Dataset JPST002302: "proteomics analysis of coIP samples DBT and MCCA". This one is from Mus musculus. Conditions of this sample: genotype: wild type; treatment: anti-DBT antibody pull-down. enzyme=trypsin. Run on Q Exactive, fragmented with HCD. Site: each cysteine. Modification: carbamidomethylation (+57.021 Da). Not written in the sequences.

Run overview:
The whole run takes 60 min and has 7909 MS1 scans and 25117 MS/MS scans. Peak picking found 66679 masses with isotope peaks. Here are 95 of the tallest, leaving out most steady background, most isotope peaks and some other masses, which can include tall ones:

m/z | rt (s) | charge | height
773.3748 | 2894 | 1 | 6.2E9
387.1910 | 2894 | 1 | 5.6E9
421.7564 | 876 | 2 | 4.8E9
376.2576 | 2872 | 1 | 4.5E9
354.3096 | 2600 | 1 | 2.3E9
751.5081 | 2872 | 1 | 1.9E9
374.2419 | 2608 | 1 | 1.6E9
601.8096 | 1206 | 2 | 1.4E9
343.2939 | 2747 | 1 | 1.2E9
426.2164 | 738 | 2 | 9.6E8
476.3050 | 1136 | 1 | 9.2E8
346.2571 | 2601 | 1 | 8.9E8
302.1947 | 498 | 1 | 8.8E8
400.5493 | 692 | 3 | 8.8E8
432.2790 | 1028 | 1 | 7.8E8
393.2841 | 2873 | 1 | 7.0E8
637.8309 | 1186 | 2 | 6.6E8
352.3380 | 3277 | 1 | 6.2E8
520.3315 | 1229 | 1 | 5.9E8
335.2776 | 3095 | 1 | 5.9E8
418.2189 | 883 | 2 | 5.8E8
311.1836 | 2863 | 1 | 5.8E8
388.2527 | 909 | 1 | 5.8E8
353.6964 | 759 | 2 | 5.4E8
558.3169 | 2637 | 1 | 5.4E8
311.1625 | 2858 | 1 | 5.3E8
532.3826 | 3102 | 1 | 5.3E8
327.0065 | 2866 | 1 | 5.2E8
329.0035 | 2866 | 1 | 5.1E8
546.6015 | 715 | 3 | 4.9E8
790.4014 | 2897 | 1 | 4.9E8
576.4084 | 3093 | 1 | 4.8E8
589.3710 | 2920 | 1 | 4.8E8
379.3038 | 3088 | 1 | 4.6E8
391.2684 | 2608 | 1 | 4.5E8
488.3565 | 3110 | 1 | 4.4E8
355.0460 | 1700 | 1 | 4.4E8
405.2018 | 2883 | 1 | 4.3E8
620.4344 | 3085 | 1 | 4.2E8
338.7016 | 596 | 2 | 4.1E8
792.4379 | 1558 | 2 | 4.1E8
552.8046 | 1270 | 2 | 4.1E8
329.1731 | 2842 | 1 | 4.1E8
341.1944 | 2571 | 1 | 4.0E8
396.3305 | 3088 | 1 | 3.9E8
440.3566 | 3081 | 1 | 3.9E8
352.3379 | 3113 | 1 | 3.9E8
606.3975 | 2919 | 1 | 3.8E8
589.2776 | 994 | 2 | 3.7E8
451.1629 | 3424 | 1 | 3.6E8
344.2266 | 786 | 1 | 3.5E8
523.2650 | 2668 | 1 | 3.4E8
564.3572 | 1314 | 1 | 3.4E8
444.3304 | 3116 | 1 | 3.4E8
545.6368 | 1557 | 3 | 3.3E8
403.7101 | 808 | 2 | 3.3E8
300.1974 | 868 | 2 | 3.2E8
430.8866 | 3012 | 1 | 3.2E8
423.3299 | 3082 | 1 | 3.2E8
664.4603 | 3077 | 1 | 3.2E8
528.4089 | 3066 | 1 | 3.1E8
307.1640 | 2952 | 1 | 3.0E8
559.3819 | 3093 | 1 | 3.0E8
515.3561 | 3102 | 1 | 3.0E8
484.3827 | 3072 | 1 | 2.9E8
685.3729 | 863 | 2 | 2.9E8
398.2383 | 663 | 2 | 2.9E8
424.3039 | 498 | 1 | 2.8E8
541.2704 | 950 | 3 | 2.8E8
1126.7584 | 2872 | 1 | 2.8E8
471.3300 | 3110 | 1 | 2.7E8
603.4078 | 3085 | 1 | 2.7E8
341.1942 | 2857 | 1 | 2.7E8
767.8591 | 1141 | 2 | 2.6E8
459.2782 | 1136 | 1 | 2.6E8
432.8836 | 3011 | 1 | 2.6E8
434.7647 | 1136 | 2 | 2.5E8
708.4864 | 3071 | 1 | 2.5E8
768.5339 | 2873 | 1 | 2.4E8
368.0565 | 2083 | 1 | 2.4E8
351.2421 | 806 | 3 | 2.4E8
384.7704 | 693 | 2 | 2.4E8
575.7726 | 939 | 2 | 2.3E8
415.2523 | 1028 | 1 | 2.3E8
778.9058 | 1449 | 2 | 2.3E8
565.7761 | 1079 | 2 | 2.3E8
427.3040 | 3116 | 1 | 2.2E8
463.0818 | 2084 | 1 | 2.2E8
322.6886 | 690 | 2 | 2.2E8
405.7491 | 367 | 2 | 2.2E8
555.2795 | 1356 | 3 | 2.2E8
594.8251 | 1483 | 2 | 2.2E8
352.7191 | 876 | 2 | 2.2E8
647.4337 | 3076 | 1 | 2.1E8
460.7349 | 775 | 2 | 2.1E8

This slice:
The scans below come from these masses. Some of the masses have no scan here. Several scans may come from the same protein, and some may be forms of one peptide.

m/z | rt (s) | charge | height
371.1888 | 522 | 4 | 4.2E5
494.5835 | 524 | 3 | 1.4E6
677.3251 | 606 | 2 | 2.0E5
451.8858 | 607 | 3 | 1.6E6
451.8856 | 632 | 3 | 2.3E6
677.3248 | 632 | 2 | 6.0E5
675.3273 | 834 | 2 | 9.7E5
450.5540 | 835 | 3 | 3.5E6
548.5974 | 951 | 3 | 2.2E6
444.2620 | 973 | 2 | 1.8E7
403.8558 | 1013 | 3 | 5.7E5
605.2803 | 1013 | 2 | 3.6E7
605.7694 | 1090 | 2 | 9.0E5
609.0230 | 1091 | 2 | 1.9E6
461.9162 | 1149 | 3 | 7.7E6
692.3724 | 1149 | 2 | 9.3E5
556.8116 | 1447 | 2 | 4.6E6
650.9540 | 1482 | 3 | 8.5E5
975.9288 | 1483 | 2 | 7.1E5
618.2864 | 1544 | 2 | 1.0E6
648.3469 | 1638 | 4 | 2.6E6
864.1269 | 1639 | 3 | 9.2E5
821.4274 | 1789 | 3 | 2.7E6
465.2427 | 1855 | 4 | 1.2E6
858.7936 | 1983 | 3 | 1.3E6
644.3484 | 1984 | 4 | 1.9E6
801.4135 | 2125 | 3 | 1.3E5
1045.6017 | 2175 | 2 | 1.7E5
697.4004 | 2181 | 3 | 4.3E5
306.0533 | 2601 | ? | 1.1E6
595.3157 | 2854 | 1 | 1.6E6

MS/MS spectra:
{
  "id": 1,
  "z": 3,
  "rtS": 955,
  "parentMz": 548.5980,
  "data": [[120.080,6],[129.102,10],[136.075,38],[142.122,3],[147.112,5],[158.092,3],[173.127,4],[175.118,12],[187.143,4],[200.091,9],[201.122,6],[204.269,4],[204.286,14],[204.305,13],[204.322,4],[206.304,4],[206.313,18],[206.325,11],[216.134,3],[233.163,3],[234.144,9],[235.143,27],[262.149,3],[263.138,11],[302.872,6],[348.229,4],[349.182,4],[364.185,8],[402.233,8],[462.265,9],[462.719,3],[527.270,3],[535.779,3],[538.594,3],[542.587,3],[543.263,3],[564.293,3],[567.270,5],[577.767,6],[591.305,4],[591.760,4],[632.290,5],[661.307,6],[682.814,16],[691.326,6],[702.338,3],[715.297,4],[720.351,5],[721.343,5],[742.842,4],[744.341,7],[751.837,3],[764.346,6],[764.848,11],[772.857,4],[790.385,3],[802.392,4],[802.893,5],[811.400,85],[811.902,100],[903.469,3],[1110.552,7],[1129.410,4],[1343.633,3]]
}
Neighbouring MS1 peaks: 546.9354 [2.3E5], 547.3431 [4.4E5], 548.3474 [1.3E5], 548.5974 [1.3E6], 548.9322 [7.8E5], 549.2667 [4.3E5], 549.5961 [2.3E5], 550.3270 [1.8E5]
Explained peaks: no assignments
Assignment: none found

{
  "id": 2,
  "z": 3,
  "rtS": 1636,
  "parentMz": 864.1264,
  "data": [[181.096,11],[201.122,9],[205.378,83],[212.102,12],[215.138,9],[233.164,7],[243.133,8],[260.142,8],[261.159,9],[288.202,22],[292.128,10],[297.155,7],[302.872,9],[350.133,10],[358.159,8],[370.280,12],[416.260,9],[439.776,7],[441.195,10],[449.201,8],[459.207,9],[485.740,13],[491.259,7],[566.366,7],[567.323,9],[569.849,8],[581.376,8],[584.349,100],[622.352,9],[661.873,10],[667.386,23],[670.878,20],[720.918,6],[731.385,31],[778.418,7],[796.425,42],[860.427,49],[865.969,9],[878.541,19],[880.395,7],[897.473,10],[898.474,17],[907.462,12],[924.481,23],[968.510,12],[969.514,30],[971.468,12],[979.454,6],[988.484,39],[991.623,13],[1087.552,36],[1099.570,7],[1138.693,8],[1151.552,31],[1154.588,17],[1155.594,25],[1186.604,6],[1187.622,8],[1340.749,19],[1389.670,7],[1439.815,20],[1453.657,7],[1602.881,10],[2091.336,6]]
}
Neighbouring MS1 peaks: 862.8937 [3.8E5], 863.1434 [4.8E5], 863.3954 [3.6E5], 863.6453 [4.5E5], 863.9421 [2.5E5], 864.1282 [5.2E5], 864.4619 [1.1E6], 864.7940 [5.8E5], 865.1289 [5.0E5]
Explained peaks: y5 (584.349); y7 (860.427); y7-CH4SO (796.425); y8 (988.484); y9-CH4SO (1087.552); y6 (731.385); y9 (1151.552); y6-CH4SO (667.386); y8-CH4SO (924.481); y2 (288.202); b12++ (670.878); b13 (1439.815); b12 (1340.749); b8 (878.541); b9 (991.623); y8-H2O++ (485.740); int PN (212.102); b3 (370.280); int FSD (350.133); int YQ (292.128); b14 (1602.881); b12-H2O++ (661.873); y5-NH3 (567.323); int SL (201.122); int LF (261.159); y3 (416.260); int PNPSLL (622.352); b15++ (865.969); b5 (581.376); b10 (1138.693); b10++ (569.849); int FSDV (449.201); b8++ (439.776); int PAQ (297.155); int LF-CO (233.164)
Assignment: KLKPNPSLLFSDVYQEM[+15.9949]PAQLR - near certain
From: 2-oxoisovalerate dehydrogenase subunit alpha, mitochondrial (Bckdha, P50136)
Likely interfering peptide: LEDTLWAGLTDQHVK [z=2] - b2 (243.133); b3 (358.159); b4 (459.207); y8 (897.473); y9 (968.510); y10 (1154.588)

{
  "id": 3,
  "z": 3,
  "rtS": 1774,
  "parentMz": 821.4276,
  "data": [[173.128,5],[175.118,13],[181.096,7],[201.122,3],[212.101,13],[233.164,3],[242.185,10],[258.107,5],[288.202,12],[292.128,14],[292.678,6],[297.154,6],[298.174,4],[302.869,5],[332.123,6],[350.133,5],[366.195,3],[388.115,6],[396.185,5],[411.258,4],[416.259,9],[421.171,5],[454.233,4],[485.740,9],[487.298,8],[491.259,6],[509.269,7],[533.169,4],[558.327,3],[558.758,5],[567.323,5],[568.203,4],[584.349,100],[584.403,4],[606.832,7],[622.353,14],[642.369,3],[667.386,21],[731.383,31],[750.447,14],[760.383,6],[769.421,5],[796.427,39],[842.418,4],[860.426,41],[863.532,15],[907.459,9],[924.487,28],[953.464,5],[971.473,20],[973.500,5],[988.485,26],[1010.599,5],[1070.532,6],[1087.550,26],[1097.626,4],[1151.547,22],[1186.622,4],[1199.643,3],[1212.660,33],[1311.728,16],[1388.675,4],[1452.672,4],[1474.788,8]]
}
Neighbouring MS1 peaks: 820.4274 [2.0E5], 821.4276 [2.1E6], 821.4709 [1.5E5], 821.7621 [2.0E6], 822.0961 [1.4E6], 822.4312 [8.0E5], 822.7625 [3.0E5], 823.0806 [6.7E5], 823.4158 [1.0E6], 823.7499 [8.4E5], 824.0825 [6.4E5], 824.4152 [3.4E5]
Relative to scan 2, this peptide measures about 128.10 Da lighter. Recurring here: scan 2's y2, y3, y5, y6, y7, y8 and y9. Shifted by that mass: scan 2's b3 to 242.185 (b2 here), b8 to 750.447 (b7 here), b9 to 863.532 (b8 here), b10 to 1010.599 (b9 here), b12 to 1212.660 (b11 here).
Explained peaks: y5 (584.349); y7 (860.426); y7-CH4SO (796.427); b11 (1212.660); y6 (731.383); y8-CH4SO (924.487); y9-CH4SO (1087.550); y8 (988.485); y9 (1151.547); y6-CH4SO (667.386); b12 (1311.728); b8 (863.532); int PNPSLL (622.353); b7 (750.447); int YQ (292.128); y1 (175.118); int PN (212.101); y2 (288.202); b2 (242.185); y3 (416.259); y8-H2O++ (485.740); y4 (487.298); b13 (1474.788); int PNPSL (509.269); b11++ (606.832); y5++ (292.678); int FSD-H2O (332.123); int PAQ (297.154); b9 (1010.599); int QE (258.107); y5-NH3 (567.323); int SL-CO (173.128); int YQE (421.171); int PNPS (396.185); int FSD (350.133); int YQEM[+15.9949] (568.203); int PSL (298.174); y10-CH4SO (1186.622); y12-CH4SO (1388.675); y12 (1452.672); int PSLL (411.258); y7-H2O (842.418); b10 (1097.626); int PSLLF (558.327); int SL (201.122); y6++ (366.195)
Assignment: LKPNPSLLFSDVYQEM[+15.9949]PAQLR - near certain
From: 2-oxoisovalerate dehydrogenase subunit alpha, mitochondrial (Bckdha, P50136)

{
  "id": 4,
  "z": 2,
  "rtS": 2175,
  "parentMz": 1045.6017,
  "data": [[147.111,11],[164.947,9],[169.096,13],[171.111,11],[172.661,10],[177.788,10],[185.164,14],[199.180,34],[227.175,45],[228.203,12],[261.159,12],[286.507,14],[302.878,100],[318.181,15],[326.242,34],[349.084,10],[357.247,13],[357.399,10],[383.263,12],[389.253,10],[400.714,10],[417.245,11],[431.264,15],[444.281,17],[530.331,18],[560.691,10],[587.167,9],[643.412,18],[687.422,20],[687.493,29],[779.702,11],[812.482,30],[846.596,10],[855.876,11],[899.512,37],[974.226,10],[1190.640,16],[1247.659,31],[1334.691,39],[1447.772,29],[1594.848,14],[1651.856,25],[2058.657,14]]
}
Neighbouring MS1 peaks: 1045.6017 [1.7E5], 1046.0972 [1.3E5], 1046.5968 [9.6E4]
Explained peaks: b2 (227.175); y13 (1334.691); y9 (899.512); b3 (326.242); a2 (199.180); y12 (1247.659); y8 (812.482); y14 (1447.772); y16 (1651.856); b6 (643.412); y4 (444.281); y11 (1190.640); int IGF (318.181); int IGFI (431.264); y15 (1594.848); y3 (357.247); int IVIG (383.263); int FI (261.159); int VIGF (417.245); int IG (171.111); y1 (147.111)
Assignment: LIVIGFISGYQSPTGLSPIK - very likely
From: Prostaglandin reductase-3 (Ptgr3, Q8BGC4)

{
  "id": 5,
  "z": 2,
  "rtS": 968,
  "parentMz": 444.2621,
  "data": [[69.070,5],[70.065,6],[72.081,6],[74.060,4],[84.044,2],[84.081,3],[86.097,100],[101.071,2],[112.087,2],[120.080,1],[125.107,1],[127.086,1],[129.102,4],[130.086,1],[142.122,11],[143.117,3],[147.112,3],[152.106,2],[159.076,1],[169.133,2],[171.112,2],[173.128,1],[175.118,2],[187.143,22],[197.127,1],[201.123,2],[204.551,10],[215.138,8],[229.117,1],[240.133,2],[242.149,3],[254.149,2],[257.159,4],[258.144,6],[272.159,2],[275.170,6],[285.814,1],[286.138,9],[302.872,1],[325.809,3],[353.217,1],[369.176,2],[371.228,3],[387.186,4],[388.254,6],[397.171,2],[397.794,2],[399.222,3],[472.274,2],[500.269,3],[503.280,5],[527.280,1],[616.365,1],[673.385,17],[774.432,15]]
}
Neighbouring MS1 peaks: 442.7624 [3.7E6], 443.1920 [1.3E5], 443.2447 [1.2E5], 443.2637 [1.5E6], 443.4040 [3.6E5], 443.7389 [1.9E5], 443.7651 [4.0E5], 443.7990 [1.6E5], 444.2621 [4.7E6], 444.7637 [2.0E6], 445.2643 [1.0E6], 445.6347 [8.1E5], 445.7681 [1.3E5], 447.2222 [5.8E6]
Explained peaks: L/I immonium (86.097); a2 (187.143); y6 (673.385); y7 (774.432); int GLD (286.138); b2 (215.138); y2-NH3 (258.144); y3 (388.254); y2 (275.170); y4 (503.280); int TGLD (387.186); y1-H2O (129.102); T immonium (74.060); y2-H2O (257.159); y1 (147.112); int GL-CO (143.117); int GLDL (399.222); y3-NH3 (371.228); K-NH3 immonium (84.081); int LQ (242.149); b5 (500.269); int GL (171.112); b3-H2O (254.149); a5 (472.274); Q immonium (101.071); int LD-CO (201.123); Q-NH3 immonium (84.044); b3 (272.159); b2-H2O (197.127); int LD (229.117); int TG (159.076); y5 (616.365); y1-NH3 (130.086)
Assignment: ITGLDLQK - near certain
From: Small ribosomal subunit protein mS22 (Mrps22, Q9CXW2)

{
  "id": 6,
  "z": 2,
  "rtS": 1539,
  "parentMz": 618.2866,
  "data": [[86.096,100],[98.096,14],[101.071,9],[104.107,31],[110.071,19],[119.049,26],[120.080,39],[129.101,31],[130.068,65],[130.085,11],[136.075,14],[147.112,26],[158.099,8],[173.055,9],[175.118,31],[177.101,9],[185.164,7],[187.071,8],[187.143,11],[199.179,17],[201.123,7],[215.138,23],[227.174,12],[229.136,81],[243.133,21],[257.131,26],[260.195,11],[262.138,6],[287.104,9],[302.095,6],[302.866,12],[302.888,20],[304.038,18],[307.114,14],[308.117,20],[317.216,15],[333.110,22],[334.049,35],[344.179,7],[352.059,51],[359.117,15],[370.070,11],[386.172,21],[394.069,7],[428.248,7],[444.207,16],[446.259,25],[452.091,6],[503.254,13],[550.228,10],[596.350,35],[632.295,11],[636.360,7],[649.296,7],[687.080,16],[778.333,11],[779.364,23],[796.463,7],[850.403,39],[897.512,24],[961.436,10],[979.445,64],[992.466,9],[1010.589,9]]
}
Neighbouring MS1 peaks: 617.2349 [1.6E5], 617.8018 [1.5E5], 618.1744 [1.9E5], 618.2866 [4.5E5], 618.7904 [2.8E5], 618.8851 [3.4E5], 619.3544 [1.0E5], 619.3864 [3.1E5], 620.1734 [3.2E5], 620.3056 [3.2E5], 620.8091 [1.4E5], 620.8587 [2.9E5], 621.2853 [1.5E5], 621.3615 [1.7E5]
Explained peaks: a2 (229.136); y8 (979.445); F immonium (120.080); y7 (850.403); y1 (175.118); b2 (257.131); y6 (779.364); b3 (386.172); a1 (98.096); y4 (503.254); y5 (632.295); y8-H2O (961.436); Q immonium (101.071)
Assignment: [+26.0157]-VMEAFEQAER - likely
From: 2-oxoisovalerate dehydrogenase subunit alpha, mitochondrial (Bckdha, P50136), if the peptide is right

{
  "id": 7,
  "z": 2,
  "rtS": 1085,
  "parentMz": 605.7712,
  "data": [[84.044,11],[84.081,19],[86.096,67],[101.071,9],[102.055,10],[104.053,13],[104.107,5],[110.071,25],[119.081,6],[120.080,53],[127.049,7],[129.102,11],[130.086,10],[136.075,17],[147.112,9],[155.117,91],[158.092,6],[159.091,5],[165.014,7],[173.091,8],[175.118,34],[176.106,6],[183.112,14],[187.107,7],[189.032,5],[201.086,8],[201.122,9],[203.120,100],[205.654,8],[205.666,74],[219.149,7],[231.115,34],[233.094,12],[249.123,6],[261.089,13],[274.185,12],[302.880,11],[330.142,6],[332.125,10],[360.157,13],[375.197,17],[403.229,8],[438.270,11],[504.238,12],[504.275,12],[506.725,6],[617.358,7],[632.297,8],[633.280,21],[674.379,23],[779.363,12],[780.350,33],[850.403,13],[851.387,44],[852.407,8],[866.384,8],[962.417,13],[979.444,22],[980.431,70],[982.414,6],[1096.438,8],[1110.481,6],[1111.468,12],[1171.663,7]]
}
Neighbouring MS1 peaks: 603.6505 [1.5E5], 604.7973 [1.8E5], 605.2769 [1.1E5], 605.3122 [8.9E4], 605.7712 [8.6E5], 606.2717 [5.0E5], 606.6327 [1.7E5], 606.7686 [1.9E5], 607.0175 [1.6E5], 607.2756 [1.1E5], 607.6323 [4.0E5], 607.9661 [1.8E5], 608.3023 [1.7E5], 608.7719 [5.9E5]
Explained peaks: a2 (203.120); y8 (980.431); F immonium (120.080); y7 (851.387); b2 (231.115); y1 (175.118); y6 (780.350); y5 (633.280); y3 (375.197); b3 (360.157); M immonium (104.053); int ME (261.089); y8-H2O (962.417); int ME-CO (233.094); y4 (504.238); y9 (1111.468); E-H2O immonium (84.044); E immonium (102.055); int MEA (332.125); int EA (201.086); int EA-CO (173.091); y1-NH3 (158.092)
Assignment: VMEAFEQ[+0.9840]AER - near certain
From: 2-oxoisovalerate dehydrogenase subunit alpha, mitochondrial (Bckdha, P50136)

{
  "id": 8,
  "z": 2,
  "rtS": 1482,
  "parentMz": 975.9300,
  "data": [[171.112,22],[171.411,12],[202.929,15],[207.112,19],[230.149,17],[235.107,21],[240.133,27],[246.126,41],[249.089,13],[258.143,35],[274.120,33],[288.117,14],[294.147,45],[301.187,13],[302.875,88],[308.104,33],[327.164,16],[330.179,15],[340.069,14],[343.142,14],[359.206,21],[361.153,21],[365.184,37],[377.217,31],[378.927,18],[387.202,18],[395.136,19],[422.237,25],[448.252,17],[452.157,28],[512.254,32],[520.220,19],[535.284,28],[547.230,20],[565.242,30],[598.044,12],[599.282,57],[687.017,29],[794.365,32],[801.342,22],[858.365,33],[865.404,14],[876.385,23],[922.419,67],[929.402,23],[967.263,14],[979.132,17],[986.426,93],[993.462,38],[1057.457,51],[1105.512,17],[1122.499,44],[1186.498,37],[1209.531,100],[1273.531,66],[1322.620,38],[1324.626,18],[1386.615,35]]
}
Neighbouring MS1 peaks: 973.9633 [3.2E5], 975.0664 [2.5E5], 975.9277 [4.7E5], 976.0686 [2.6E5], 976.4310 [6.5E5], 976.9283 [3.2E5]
Explained peaks: y13-CH4SO (1209.531); y10 (986.426); y10-CH4SO (922.419); y13 (1273.531); y5 (599.282); y11 (1057.457); y2 (294.147); y12-CH4SO (1122.499); int CL-CO (246.126); y14-CH4SO (1322.620); y11-CH4SO (993.462); y12 (1186.498); y3 (365.184); y14 (1386.615); b3 (258.143); int CL (274.120); y8 (858.365); int FC (308.104); y8-CH4SO (794.365); y4 (512.254); b5 (565.242); y5-CH4SO (535.284); int GSFC (452.157); b3-H2O (240.133); y9 (929.402); b8-H2O (876.385); y7 (801.342); b2 (171.112); int SF (235.107); int CLS (361.153); b5-H2O (547.230); int SFC (395.136); int SF-CO (207.112); b4-H2O (387.202); a3 (230.149); y4-CH4SO (448.252); int CLS-H2O (343.142); int SEA (288.117); y9-CH4SO (865.404); y3-CH4SO (301.187)
Assignment: LGSFCLSEAGAGSDSFAM[+15.9949]K - near certain
From: Short/branched chain specific acyl-CoA dehydrogenase, mitochondrial (Acadsb, Q9DBL1)

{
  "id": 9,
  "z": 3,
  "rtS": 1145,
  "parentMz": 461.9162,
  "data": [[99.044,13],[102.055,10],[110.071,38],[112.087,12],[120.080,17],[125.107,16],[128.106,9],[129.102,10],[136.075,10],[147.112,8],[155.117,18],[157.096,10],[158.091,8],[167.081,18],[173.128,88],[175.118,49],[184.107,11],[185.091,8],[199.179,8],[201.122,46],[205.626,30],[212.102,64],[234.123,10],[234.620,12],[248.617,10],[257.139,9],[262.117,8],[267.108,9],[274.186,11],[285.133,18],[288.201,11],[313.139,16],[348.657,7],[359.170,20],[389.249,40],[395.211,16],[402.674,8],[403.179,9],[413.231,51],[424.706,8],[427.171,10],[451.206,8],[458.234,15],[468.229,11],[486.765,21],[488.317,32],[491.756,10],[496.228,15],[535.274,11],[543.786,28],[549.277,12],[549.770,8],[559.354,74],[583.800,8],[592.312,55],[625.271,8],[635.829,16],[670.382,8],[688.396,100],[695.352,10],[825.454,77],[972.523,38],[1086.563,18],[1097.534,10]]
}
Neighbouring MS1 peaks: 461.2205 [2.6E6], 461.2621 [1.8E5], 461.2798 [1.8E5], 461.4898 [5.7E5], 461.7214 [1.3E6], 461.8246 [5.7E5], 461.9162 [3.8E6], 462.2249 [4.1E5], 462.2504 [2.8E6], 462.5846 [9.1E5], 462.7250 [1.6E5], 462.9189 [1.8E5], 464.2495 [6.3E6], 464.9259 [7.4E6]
Explained peaks: y6 (688.396); a2 (173.128); y7 (825.454); y5 (559.354); int PN (212.102); y10++ (592.312); y7++ (413.231); y1 (175.118); b2 (201.122); y3 (389.249); H immonium (110.071); y8 (972.523); y4 (488.317); y9++ (543.786); y8++ (486.765); int PNF (359.170); y9 (1086.563); int FH (285.133); int SP-H2O (167.081); F immonium (120.080); y10+++ (395.211); y11++ (635.829); int PNFH (496.228); R-NH3 immonium (112.087); y9-NH3++ (535.274); y2 (288.201); int PN-CO (184.107); int SP-CO (157.096); int NF-CO (234.123); E immonium (102.055); int FH-CO (257.139); int HE (267.108); int PNFHE (625.271); y10-NH3++ (583.800); int SP (185.091); y1-NH3 (158.091); int NF (262.117); y6-H2O (670.382)
Assignment: LSPNFHEAVTLR - near certain
From: Prostaglandin reductase-3 (Ptgr3, Q8BGC4)

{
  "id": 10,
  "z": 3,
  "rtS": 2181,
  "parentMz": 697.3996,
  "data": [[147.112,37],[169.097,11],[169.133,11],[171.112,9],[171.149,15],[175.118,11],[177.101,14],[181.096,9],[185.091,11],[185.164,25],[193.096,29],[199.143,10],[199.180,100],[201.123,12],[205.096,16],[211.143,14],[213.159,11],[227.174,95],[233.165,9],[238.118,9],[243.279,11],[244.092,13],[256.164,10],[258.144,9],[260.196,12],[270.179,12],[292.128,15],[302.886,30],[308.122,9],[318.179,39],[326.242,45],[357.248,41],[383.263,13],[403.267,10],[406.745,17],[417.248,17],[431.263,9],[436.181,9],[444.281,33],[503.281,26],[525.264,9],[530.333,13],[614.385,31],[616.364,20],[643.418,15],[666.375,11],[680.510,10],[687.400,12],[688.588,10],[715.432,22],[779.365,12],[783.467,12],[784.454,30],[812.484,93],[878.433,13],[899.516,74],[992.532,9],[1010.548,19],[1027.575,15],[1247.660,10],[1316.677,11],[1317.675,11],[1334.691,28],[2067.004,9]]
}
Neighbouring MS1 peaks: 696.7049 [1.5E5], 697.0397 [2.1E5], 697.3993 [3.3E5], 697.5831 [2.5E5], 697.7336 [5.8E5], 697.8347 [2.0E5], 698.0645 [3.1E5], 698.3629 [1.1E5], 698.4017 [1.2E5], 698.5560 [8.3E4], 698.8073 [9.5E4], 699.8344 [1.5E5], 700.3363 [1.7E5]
Same neutral mass as scan 4, at another charge and at about the same time. Shared peaks include scan 4's b6, y1, y3, y4, y8, y9, y12 and y13.
Explained peaks: a2 (199.180); b2 (227.174); y8 (812.484); y9 (899.516); b3 (326.242); y3 (357.248); int IGF (318.179); y1 (147.112); y4 (444.281); y6 (614.385); y13 (1334.691); int IV-CO (185.164); y7 (715.432); y10-NH3 (1010.548); int VIGF (417.248); y8++ (406.745); int GF (205.096); int YQ (292.128); y10 (1027.575); b6 (643.418); int GF-CO (177.101); int PI (211.143); int IVIG (383.263); y2 (260.196); int IS (201.123); y5-H2O++ (270.179); y13-H2O isotope (1317.675); int SP (185.091); y13-H2O (1316.677); int IV (213.159); y12 (1247.660); int SGYQ (436.181); int IGFI (431.263); int ISG (258.144); int SGY (308.122); int IG (171.112)
Assignment: LIVIGFISGYQSPTGLSPIK - near certain
From: Prostaglandin reductase-3 (Ptgr3, Q8BGC4)

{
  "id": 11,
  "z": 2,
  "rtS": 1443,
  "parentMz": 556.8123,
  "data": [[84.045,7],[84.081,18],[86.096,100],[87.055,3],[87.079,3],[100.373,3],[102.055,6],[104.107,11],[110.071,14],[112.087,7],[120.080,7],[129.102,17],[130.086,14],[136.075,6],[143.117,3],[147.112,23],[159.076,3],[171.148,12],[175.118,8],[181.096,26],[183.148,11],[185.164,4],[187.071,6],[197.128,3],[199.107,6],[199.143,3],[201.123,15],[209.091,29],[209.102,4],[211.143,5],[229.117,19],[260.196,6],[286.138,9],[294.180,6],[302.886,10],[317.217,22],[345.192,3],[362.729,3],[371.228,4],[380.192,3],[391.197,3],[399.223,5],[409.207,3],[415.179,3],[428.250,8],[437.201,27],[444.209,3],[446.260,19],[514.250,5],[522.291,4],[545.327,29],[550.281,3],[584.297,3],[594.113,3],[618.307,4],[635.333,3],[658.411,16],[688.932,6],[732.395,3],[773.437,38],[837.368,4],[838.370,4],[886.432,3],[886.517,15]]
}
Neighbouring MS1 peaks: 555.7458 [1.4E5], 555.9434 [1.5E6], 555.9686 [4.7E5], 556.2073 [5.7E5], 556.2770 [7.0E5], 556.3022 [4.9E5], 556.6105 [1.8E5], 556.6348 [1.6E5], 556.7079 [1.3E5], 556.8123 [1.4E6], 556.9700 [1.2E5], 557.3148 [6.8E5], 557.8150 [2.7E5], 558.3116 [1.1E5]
Explained peaks: L/I immonium (86.096); y7 (773.437); y5 (545.327); b2-H2O (209.091); b4-H2O (437.201); y1 (147.112); y3 (317.217); y4 (446.260); int ID (229.117); K-NH3 immonium (84.081); y1-H2O (129.102); y6 (658.411); int ID-CO (201.123); y8 (886.517); y1-NH3 (130.086); int PI-CO (183.148); int VEG (286.138); y4-H2O (428.250); E-H2O immonium (84.045); y2 (260.196); a2 (199.107); int EG (187.071); a1 (102.055); int IVEG (399.223); int PI (211.143); b5-H2O (550.281); int EG-CO (159.076)
Assignment: EPIDIVEGIK - near certain
From: Succinate--CoA ligase [ADP-forming] subunit beta, mitochondrial (Sucla2, Q9Z2I9)

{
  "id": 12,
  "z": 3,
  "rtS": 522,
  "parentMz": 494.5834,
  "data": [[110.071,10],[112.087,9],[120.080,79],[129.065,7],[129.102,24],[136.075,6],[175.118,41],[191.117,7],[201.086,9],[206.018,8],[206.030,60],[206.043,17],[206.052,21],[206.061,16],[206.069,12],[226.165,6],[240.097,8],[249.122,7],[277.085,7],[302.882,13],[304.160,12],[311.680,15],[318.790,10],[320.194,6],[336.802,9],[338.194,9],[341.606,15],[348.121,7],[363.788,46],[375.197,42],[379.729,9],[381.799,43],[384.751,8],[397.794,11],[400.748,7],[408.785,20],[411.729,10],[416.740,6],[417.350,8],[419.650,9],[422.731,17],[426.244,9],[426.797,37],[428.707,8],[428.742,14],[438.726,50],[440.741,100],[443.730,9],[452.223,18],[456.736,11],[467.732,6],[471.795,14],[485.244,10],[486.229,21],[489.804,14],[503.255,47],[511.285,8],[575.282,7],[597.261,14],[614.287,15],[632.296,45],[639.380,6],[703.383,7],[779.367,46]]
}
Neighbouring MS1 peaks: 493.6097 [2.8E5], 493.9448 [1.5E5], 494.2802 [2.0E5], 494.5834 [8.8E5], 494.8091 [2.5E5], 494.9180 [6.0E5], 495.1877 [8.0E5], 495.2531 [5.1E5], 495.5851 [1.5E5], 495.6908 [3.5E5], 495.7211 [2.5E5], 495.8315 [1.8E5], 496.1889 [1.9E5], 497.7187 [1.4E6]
Explained peaks: F immonium (120.080); y4 (503.255); y6 (779.367); y5 (632.296); y3 (375.197); y1 (175.118); b2++ (129.102); y4-NH3 (486.229); y5-H2O (614.287); y2 (304.160); y4-H2O (485.244); R-NH3 immonium (112.087); int M[+15.9949]EA (348.121); b6 (703.383); b6-CH4SO (639.380)
Assignment: KKVM[+15.9949]EAFEQAER - near certain
From: 2-oxoisovalerate dehydrogenase subunit alpha, mitochondrial (Bckdha, P50136)

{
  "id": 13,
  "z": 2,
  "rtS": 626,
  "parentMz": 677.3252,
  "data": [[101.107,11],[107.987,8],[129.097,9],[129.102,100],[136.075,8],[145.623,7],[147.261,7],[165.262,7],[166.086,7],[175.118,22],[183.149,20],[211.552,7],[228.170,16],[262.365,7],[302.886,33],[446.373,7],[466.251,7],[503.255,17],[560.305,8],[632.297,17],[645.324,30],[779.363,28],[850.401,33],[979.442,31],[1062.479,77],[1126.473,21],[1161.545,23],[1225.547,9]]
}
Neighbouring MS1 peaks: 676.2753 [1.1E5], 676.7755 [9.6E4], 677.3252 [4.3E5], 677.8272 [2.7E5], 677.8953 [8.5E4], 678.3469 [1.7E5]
Against scan 12, the neutral mass is about 128.09 Da lighter. Shared peaks include scan 12's y1, y4, y5 and y6.
Explained peaks: y9-CH4SO (1062.479); y7 (850.401); b8 (979.442); prec-CH4SO++ (645.324); y6 (779.363); y10-CH4SO (1161.545); y1 (175.118); y9 (1126.473); y5 (632.297); y4 (503.255); b2 (228.170); a1 (101.107); y10 (1225.547)
Assignment: KVM[+15.9949]EAFEQAER - near certain
From: 2-oxoisovalerate dehydrogenase subunit alpha, mitochondrial (Bckdha, P50136)

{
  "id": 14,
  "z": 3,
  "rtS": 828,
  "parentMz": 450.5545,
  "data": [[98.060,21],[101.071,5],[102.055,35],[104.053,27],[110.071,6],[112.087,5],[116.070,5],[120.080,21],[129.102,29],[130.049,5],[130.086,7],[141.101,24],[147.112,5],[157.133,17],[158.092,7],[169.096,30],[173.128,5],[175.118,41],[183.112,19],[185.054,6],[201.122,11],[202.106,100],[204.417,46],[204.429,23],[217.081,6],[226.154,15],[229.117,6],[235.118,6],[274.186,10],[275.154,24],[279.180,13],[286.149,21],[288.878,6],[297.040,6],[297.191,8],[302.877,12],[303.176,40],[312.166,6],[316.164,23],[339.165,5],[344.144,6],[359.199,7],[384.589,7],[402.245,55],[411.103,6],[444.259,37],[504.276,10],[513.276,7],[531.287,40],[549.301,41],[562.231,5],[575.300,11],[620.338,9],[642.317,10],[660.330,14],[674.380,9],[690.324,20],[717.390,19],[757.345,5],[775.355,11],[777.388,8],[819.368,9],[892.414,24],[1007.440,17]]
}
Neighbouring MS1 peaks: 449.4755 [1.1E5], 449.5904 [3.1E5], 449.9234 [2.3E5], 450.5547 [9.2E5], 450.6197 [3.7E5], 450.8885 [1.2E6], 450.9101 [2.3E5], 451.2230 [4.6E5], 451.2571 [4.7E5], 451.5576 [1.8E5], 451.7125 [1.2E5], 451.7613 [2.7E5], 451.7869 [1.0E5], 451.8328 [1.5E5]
Explained peaks: y3 (402.245); y1 (175.118); y2 (303.176); y4 (531.287); b4 (444.259); E immonium (102.055); M immonium (104.053); int PAF (316.164); F immonium (120.080); y2-NH3 (286.149); b6 (690.324); b2 (226.154); y5 (660.330); b3-H2O (279.180); b5 (575.300); y6 (775.355); y5-H2O (642.317); b7 (819.368); b3 (297.191); y4-H2O (513.276); y1-NH3 (158.092); Q immonium (101.071); int PAFMD (562.231); y6-H2O (757.345); R-NH3 immonium (112.087)
Assignment: KPAFMDEEVQR - near certain
From: Small ribosomal subunit protein mS22 (Mrps22, Q9CXW2)

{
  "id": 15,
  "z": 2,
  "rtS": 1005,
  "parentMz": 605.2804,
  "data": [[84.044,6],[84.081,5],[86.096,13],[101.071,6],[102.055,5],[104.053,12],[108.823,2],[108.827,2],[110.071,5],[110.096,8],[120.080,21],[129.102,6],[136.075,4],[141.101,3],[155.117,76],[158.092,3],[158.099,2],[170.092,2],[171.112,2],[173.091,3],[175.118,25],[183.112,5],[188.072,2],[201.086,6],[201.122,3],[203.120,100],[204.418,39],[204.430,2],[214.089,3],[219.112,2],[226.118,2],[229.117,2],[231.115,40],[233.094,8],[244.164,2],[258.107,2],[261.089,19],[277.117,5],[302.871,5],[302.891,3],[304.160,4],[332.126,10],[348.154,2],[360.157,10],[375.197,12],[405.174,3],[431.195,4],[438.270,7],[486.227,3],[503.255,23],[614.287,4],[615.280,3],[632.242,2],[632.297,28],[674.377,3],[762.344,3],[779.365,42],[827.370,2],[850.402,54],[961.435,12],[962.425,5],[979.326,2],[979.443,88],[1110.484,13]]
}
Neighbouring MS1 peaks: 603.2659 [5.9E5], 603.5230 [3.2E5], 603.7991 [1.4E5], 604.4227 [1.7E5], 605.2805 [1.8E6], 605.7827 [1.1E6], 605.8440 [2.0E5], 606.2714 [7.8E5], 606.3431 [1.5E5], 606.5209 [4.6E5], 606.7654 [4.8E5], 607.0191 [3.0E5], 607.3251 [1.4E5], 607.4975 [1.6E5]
Against scan 7, the neutral mass is about 0.98 Da lighter. The peaks in common include that scan's b2, b3, y1 and y3. Shifted by that mass: that scan's y4 to 503.255, y5 to 632.297, y6 to 779.365, y7 to 850.402, y8 to 979.443.
Explained peaks: a2 (203.120); y8 (979.443); y7 (850.402); y6 (779.365); b2 (231.115); y5 (632.297); y1 (175.118); y4 (503.255); F immonium (120.080); int ME (261.089); y9 (1110.484); y8-H2O (961.435); y3 (375.197); M immonium (104.053); b3 (360.157); int MEA (332.126); int ME-CO (233.094); int EA (201.086); E-H2O immonium (84.044); Q immonium (101.071); y8-NH3 (962.425); E immonium (102.055); int FE (277.117); y5-H2O (614.287); y2 (304.160); b4 (431.195); y1-NH3 (158.092); y4-NH3 (486.227); int FEQ (405.174); y6-NH3 (762.344); int EA-CO (173.091); int AF (219.112); int EQ (258.107); int EAF (348.154)
Assignment: VMEAFEQAER - near certain
From: 2-oxoisovalerate dehydrogenase subunit alpha, mitochondrial (Bckdha, P50136)

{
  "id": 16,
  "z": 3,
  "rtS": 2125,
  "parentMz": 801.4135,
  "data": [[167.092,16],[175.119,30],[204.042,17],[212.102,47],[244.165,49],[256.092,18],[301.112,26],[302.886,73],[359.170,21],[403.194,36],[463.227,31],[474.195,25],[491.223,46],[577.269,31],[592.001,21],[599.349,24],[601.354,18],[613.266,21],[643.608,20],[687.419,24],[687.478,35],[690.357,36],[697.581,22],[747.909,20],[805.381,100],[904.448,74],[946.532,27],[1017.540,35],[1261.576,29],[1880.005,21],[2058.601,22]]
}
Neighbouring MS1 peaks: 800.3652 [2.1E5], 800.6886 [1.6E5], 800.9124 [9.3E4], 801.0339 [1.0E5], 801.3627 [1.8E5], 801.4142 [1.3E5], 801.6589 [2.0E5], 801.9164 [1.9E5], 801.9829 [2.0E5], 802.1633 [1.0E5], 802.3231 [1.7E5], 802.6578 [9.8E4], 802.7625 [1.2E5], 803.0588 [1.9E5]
Explained peaks: no assignments
Assignment: no confident match

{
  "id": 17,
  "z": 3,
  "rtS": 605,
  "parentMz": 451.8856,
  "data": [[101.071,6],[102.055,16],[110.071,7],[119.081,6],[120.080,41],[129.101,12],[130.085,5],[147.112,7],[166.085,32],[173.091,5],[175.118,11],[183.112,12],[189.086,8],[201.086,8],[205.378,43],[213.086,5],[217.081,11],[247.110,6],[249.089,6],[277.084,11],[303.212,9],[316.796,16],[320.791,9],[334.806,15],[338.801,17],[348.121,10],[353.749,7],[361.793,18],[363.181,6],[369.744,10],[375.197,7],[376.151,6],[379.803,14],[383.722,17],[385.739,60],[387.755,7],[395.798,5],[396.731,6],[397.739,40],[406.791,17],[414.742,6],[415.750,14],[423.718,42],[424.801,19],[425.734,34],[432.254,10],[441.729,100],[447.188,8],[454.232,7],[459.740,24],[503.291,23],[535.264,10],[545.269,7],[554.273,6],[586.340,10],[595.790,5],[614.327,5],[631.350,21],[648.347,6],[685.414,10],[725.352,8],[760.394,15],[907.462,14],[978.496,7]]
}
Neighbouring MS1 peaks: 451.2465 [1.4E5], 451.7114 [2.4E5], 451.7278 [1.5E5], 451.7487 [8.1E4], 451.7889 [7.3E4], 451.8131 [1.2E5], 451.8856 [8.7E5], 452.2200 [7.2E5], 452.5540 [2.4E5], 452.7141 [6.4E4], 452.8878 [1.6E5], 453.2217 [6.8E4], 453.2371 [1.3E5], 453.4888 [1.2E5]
Explained peaks: F immonium (120.080); y4 (503.291); y5 (631.350); E immonium (102.055); y6 (760.394); y7 (907.462); b2-CH4SO (183.112); y1-H2O (129.101); y3 (432.254); int M[+15.9949]EA (348.121); y2 (303.212); b4 (447.188); y9-H2O++ (545.269); y8 (978.496); y1 (147.112); y7++ (454.232); Q immonium (101.071); b2 (247.110); y9++ (554.273); b3 (376.151); y1-NH3 (130.085); y5-NH3 (614.327)
Assignment: VM[+15.9949]EAFEQAERK - near certain
From: 2-oxoisovalerate dehydrogenase subunit alpha, mitochondrial (Bckdha, P50136)

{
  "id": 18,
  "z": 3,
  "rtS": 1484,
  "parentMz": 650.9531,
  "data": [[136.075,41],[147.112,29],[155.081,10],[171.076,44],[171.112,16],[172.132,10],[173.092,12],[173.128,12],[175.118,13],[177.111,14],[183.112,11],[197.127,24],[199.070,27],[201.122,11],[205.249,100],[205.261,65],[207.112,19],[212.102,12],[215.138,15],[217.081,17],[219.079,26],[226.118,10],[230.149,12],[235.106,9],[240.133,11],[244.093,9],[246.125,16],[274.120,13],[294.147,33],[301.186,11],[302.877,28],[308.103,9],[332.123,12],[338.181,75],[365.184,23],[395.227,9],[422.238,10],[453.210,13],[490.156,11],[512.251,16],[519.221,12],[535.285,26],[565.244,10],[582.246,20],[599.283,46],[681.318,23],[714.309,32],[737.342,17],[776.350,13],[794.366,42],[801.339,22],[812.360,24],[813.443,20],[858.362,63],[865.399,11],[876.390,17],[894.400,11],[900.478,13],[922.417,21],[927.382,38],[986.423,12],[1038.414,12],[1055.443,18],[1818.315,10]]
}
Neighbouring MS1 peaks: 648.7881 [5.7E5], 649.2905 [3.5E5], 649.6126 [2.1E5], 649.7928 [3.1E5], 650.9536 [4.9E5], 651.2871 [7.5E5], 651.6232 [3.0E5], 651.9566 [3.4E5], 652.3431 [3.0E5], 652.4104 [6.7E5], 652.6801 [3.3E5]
Same neutral mass as scan 8, in a different charge state and at about the same time. The peaks in common include that scan's b5, y2, y3, y4, y5, y7, y8 and y10.
Explained peaks: y8 (858.362); y5 (599.283); y8-CH4SO (794.366); y2 (294.147); y6 (714.309); y1 (147.112); y5-CH4SO (535.285); y3 (365.184); y7 (801.339); y10-CH4SO (922.417); y7-CH4SO (737.342); b8-H2O (876.390); b2 (171.112); y4 (512.251); y10 (986.423); a3 (230.149); y3-CH4SO (301.186); y9-CH4SO (865.399); b8 (894.400); b3-H2O (240.133); b5 (565.244)
Assignment: LGSFCLSEAGAGSDSFAM[+15.9949]K - near certain
From: Short/branched chain specific acyl-CoA dehydrogenase, mitochondrial (Acadsb, Q9DBL1)

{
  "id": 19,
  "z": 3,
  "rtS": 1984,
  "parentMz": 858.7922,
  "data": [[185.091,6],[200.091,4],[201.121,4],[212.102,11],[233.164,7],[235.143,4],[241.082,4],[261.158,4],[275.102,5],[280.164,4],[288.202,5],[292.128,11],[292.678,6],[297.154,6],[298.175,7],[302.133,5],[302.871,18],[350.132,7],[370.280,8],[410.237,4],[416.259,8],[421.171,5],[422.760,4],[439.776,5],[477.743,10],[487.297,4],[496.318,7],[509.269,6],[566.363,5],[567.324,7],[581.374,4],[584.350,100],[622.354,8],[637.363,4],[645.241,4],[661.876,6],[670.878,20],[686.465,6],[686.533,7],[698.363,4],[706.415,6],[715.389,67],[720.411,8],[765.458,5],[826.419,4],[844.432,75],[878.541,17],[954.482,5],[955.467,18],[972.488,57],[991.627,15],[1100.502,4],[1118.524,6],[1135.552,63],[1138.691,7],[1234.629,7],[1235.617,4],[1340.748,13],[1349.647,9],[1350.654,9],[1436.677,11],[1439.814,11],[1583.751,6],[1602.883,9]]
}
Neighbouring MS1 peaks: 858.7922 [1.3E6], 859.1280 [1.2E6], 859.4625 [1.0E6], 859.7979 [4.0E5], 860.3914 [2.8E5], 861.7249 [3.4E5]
Against scan 2, the neutral mass is about 16.00 Da lighter. Shared peaks include that scan's b10, b12, b12++, b13, b14, y2, y3 and y5. Moved by the same mass: scan 2's y6 to 715.389, y7 to 844.432, y8 to 972.488, y9 to 1135.552.
Explained peaks: y5 (584.350); y7 (844.432); y6 (715.389); y9 (1135.552); y8 (972.488); b12++ (670.878); y8-NH3 (955.467); b8 (878.541); b9 (991.627); b12 (1340.748); int PN (212.102); int YQ (292.128); y12 (1436.677); b13 (1439.814); y8-H2O++ (477.743); y11 isotope (1350.654); y11 (1349.647); b14 (1602.883); int PNPSLL (622.354); y3 (416.259); b13++ (720.411); b3 (370.280); y10 (1234.629); y5-NH3 (567.324); int FSD (350.132); int PSL (298.175); b10 (1138.691); b9++ (496.318); int LF-CO (233.164); y13 (1583.751); y5++ (292.678); int PAQ (297.154); int PNPSL (509.269); int PS (185.091); b12-H2O++ (661.876); y9-NH3 (1118.524); int SDV (302.133); int YQE (421.171); b7 (765.458); y8-H2O (954.482); y2 (288.202); b8++ (439.776); b5 (581.374); y6-NH3 (698.363); y4 (487.297); y7-H2O (826.419); int PSL-H2O (280.164); int SL (201.121); int LF (261.158); int PAQL (410.237)
Assignment: KLKPNPSLLFSDVYQEMPAQLR - near certain
From: 2-oxoisovalerate dehydrogenase subunit alpha, mitochondrial (Bckdha, P50136)

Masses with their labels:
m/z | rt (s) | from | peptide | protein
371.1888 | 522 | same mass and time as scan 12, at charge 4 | KKVM[+15.9949]EAFEQAER | Bckdha
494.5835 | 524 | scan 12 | KKVM[+15.9949]EAFEQAER | Bckdha
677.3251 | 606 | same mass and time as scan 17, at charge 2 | VM[+15.9949]EAFEQAERK | Bckdha
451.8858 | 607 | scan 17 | VM[+15.9949]EAFEQAERK | Bckdha
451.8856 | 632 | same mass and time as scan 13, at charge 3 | KVM[+15.9949]EAFEQAER | Bckdha
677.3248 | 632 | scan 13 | KVM[+15.9949]EAFEQAER | Bckdha
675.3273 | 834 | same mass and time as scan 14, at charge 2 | KPAFMDEEVQR | Mrps22
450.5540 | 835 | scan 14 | KPAFMDEEVQR | Mrps22
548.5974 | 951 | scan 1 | no label | -
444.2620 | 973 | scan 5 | ITGLDLQK | Mrps22
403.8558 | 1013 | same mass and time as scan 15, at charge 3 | VMEAFEQAER | Bckdha
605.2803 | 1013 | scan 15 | VMEAFEQAER | Bckdha
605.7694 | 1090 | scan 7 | VMEAFEQ[+0.9840]AER | Bckdha
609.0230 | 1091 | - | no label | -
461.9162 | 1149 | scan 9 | LSPNFHEAVTLR | Ptgr3
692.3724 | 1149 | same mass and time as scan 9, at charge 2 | LSPNFHEAVTLR | Ptgr3
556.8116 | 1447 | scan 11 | EPIDIVEGIK | Sucla2
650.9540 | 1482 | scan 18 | LGSFCLSEAGAGSDSFAM[+15.9949]K | Acadsb
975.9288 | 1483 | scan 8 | LGSFCLSEAGAGSDSFAM[+15.9949]K | Acadsb
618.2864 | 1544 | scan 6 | [+26.0157]-VMEAFEQAER (uncertain) | Bckdha, if the peptide is right
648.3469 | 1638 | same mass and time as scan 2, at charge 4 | KLKPNPSLLFSDVYQEM[+15.9949]PAQLR | Bckdha
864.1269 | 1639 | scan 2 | KLKPNPSLLFSDVYQEM[+15.9949]PAQLR | Bckdha
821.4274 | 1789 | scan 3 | LKPNPSLLFSDVYQEM[+15.9949]PAQLR | Bckdha
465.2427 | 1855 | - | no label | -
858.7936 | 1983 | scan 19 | KLKPNPSLLFSDVYQEMPAQLR | Bckdha
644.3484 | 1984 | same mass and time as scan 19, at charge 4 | KLKPNPSLLFSDVYQEMPAQLR | Bckdha
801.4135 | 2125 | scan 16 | no label | -
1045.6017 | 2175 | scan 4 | LIVIGFISGYQSPTGLSPIK | Ptgr3
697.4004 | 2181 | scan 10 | LIVIGFISGYQSPTGLSPIK | Ptgr3
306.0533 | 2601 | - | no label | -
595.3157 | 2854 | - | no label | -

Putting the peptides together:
- Scans 2, 3, 7, 12, 13, 15, 17 and 19: 6 peptides of 2-oxoisovalerate dehydrogenase subunit alpha, mitochondrial (Bckdha, P50136). These scans cover residues 385-418 of its 442 residues. Scan 6 may belong here too.
- Scans 4, 9 and 10: 2 peptides of Prostaglandin reductase-3 (Ptgr3, Q8BGC4). These scans cover residues 41-52 and 266-285 of its 377 residues.
- Scans 5 and 14: 2 peptides of Small ribosomal subunit protein mS22 (Mrps22, Q9CXW2). These scans cover residues 66-76 and 81-88 of its 359 residues.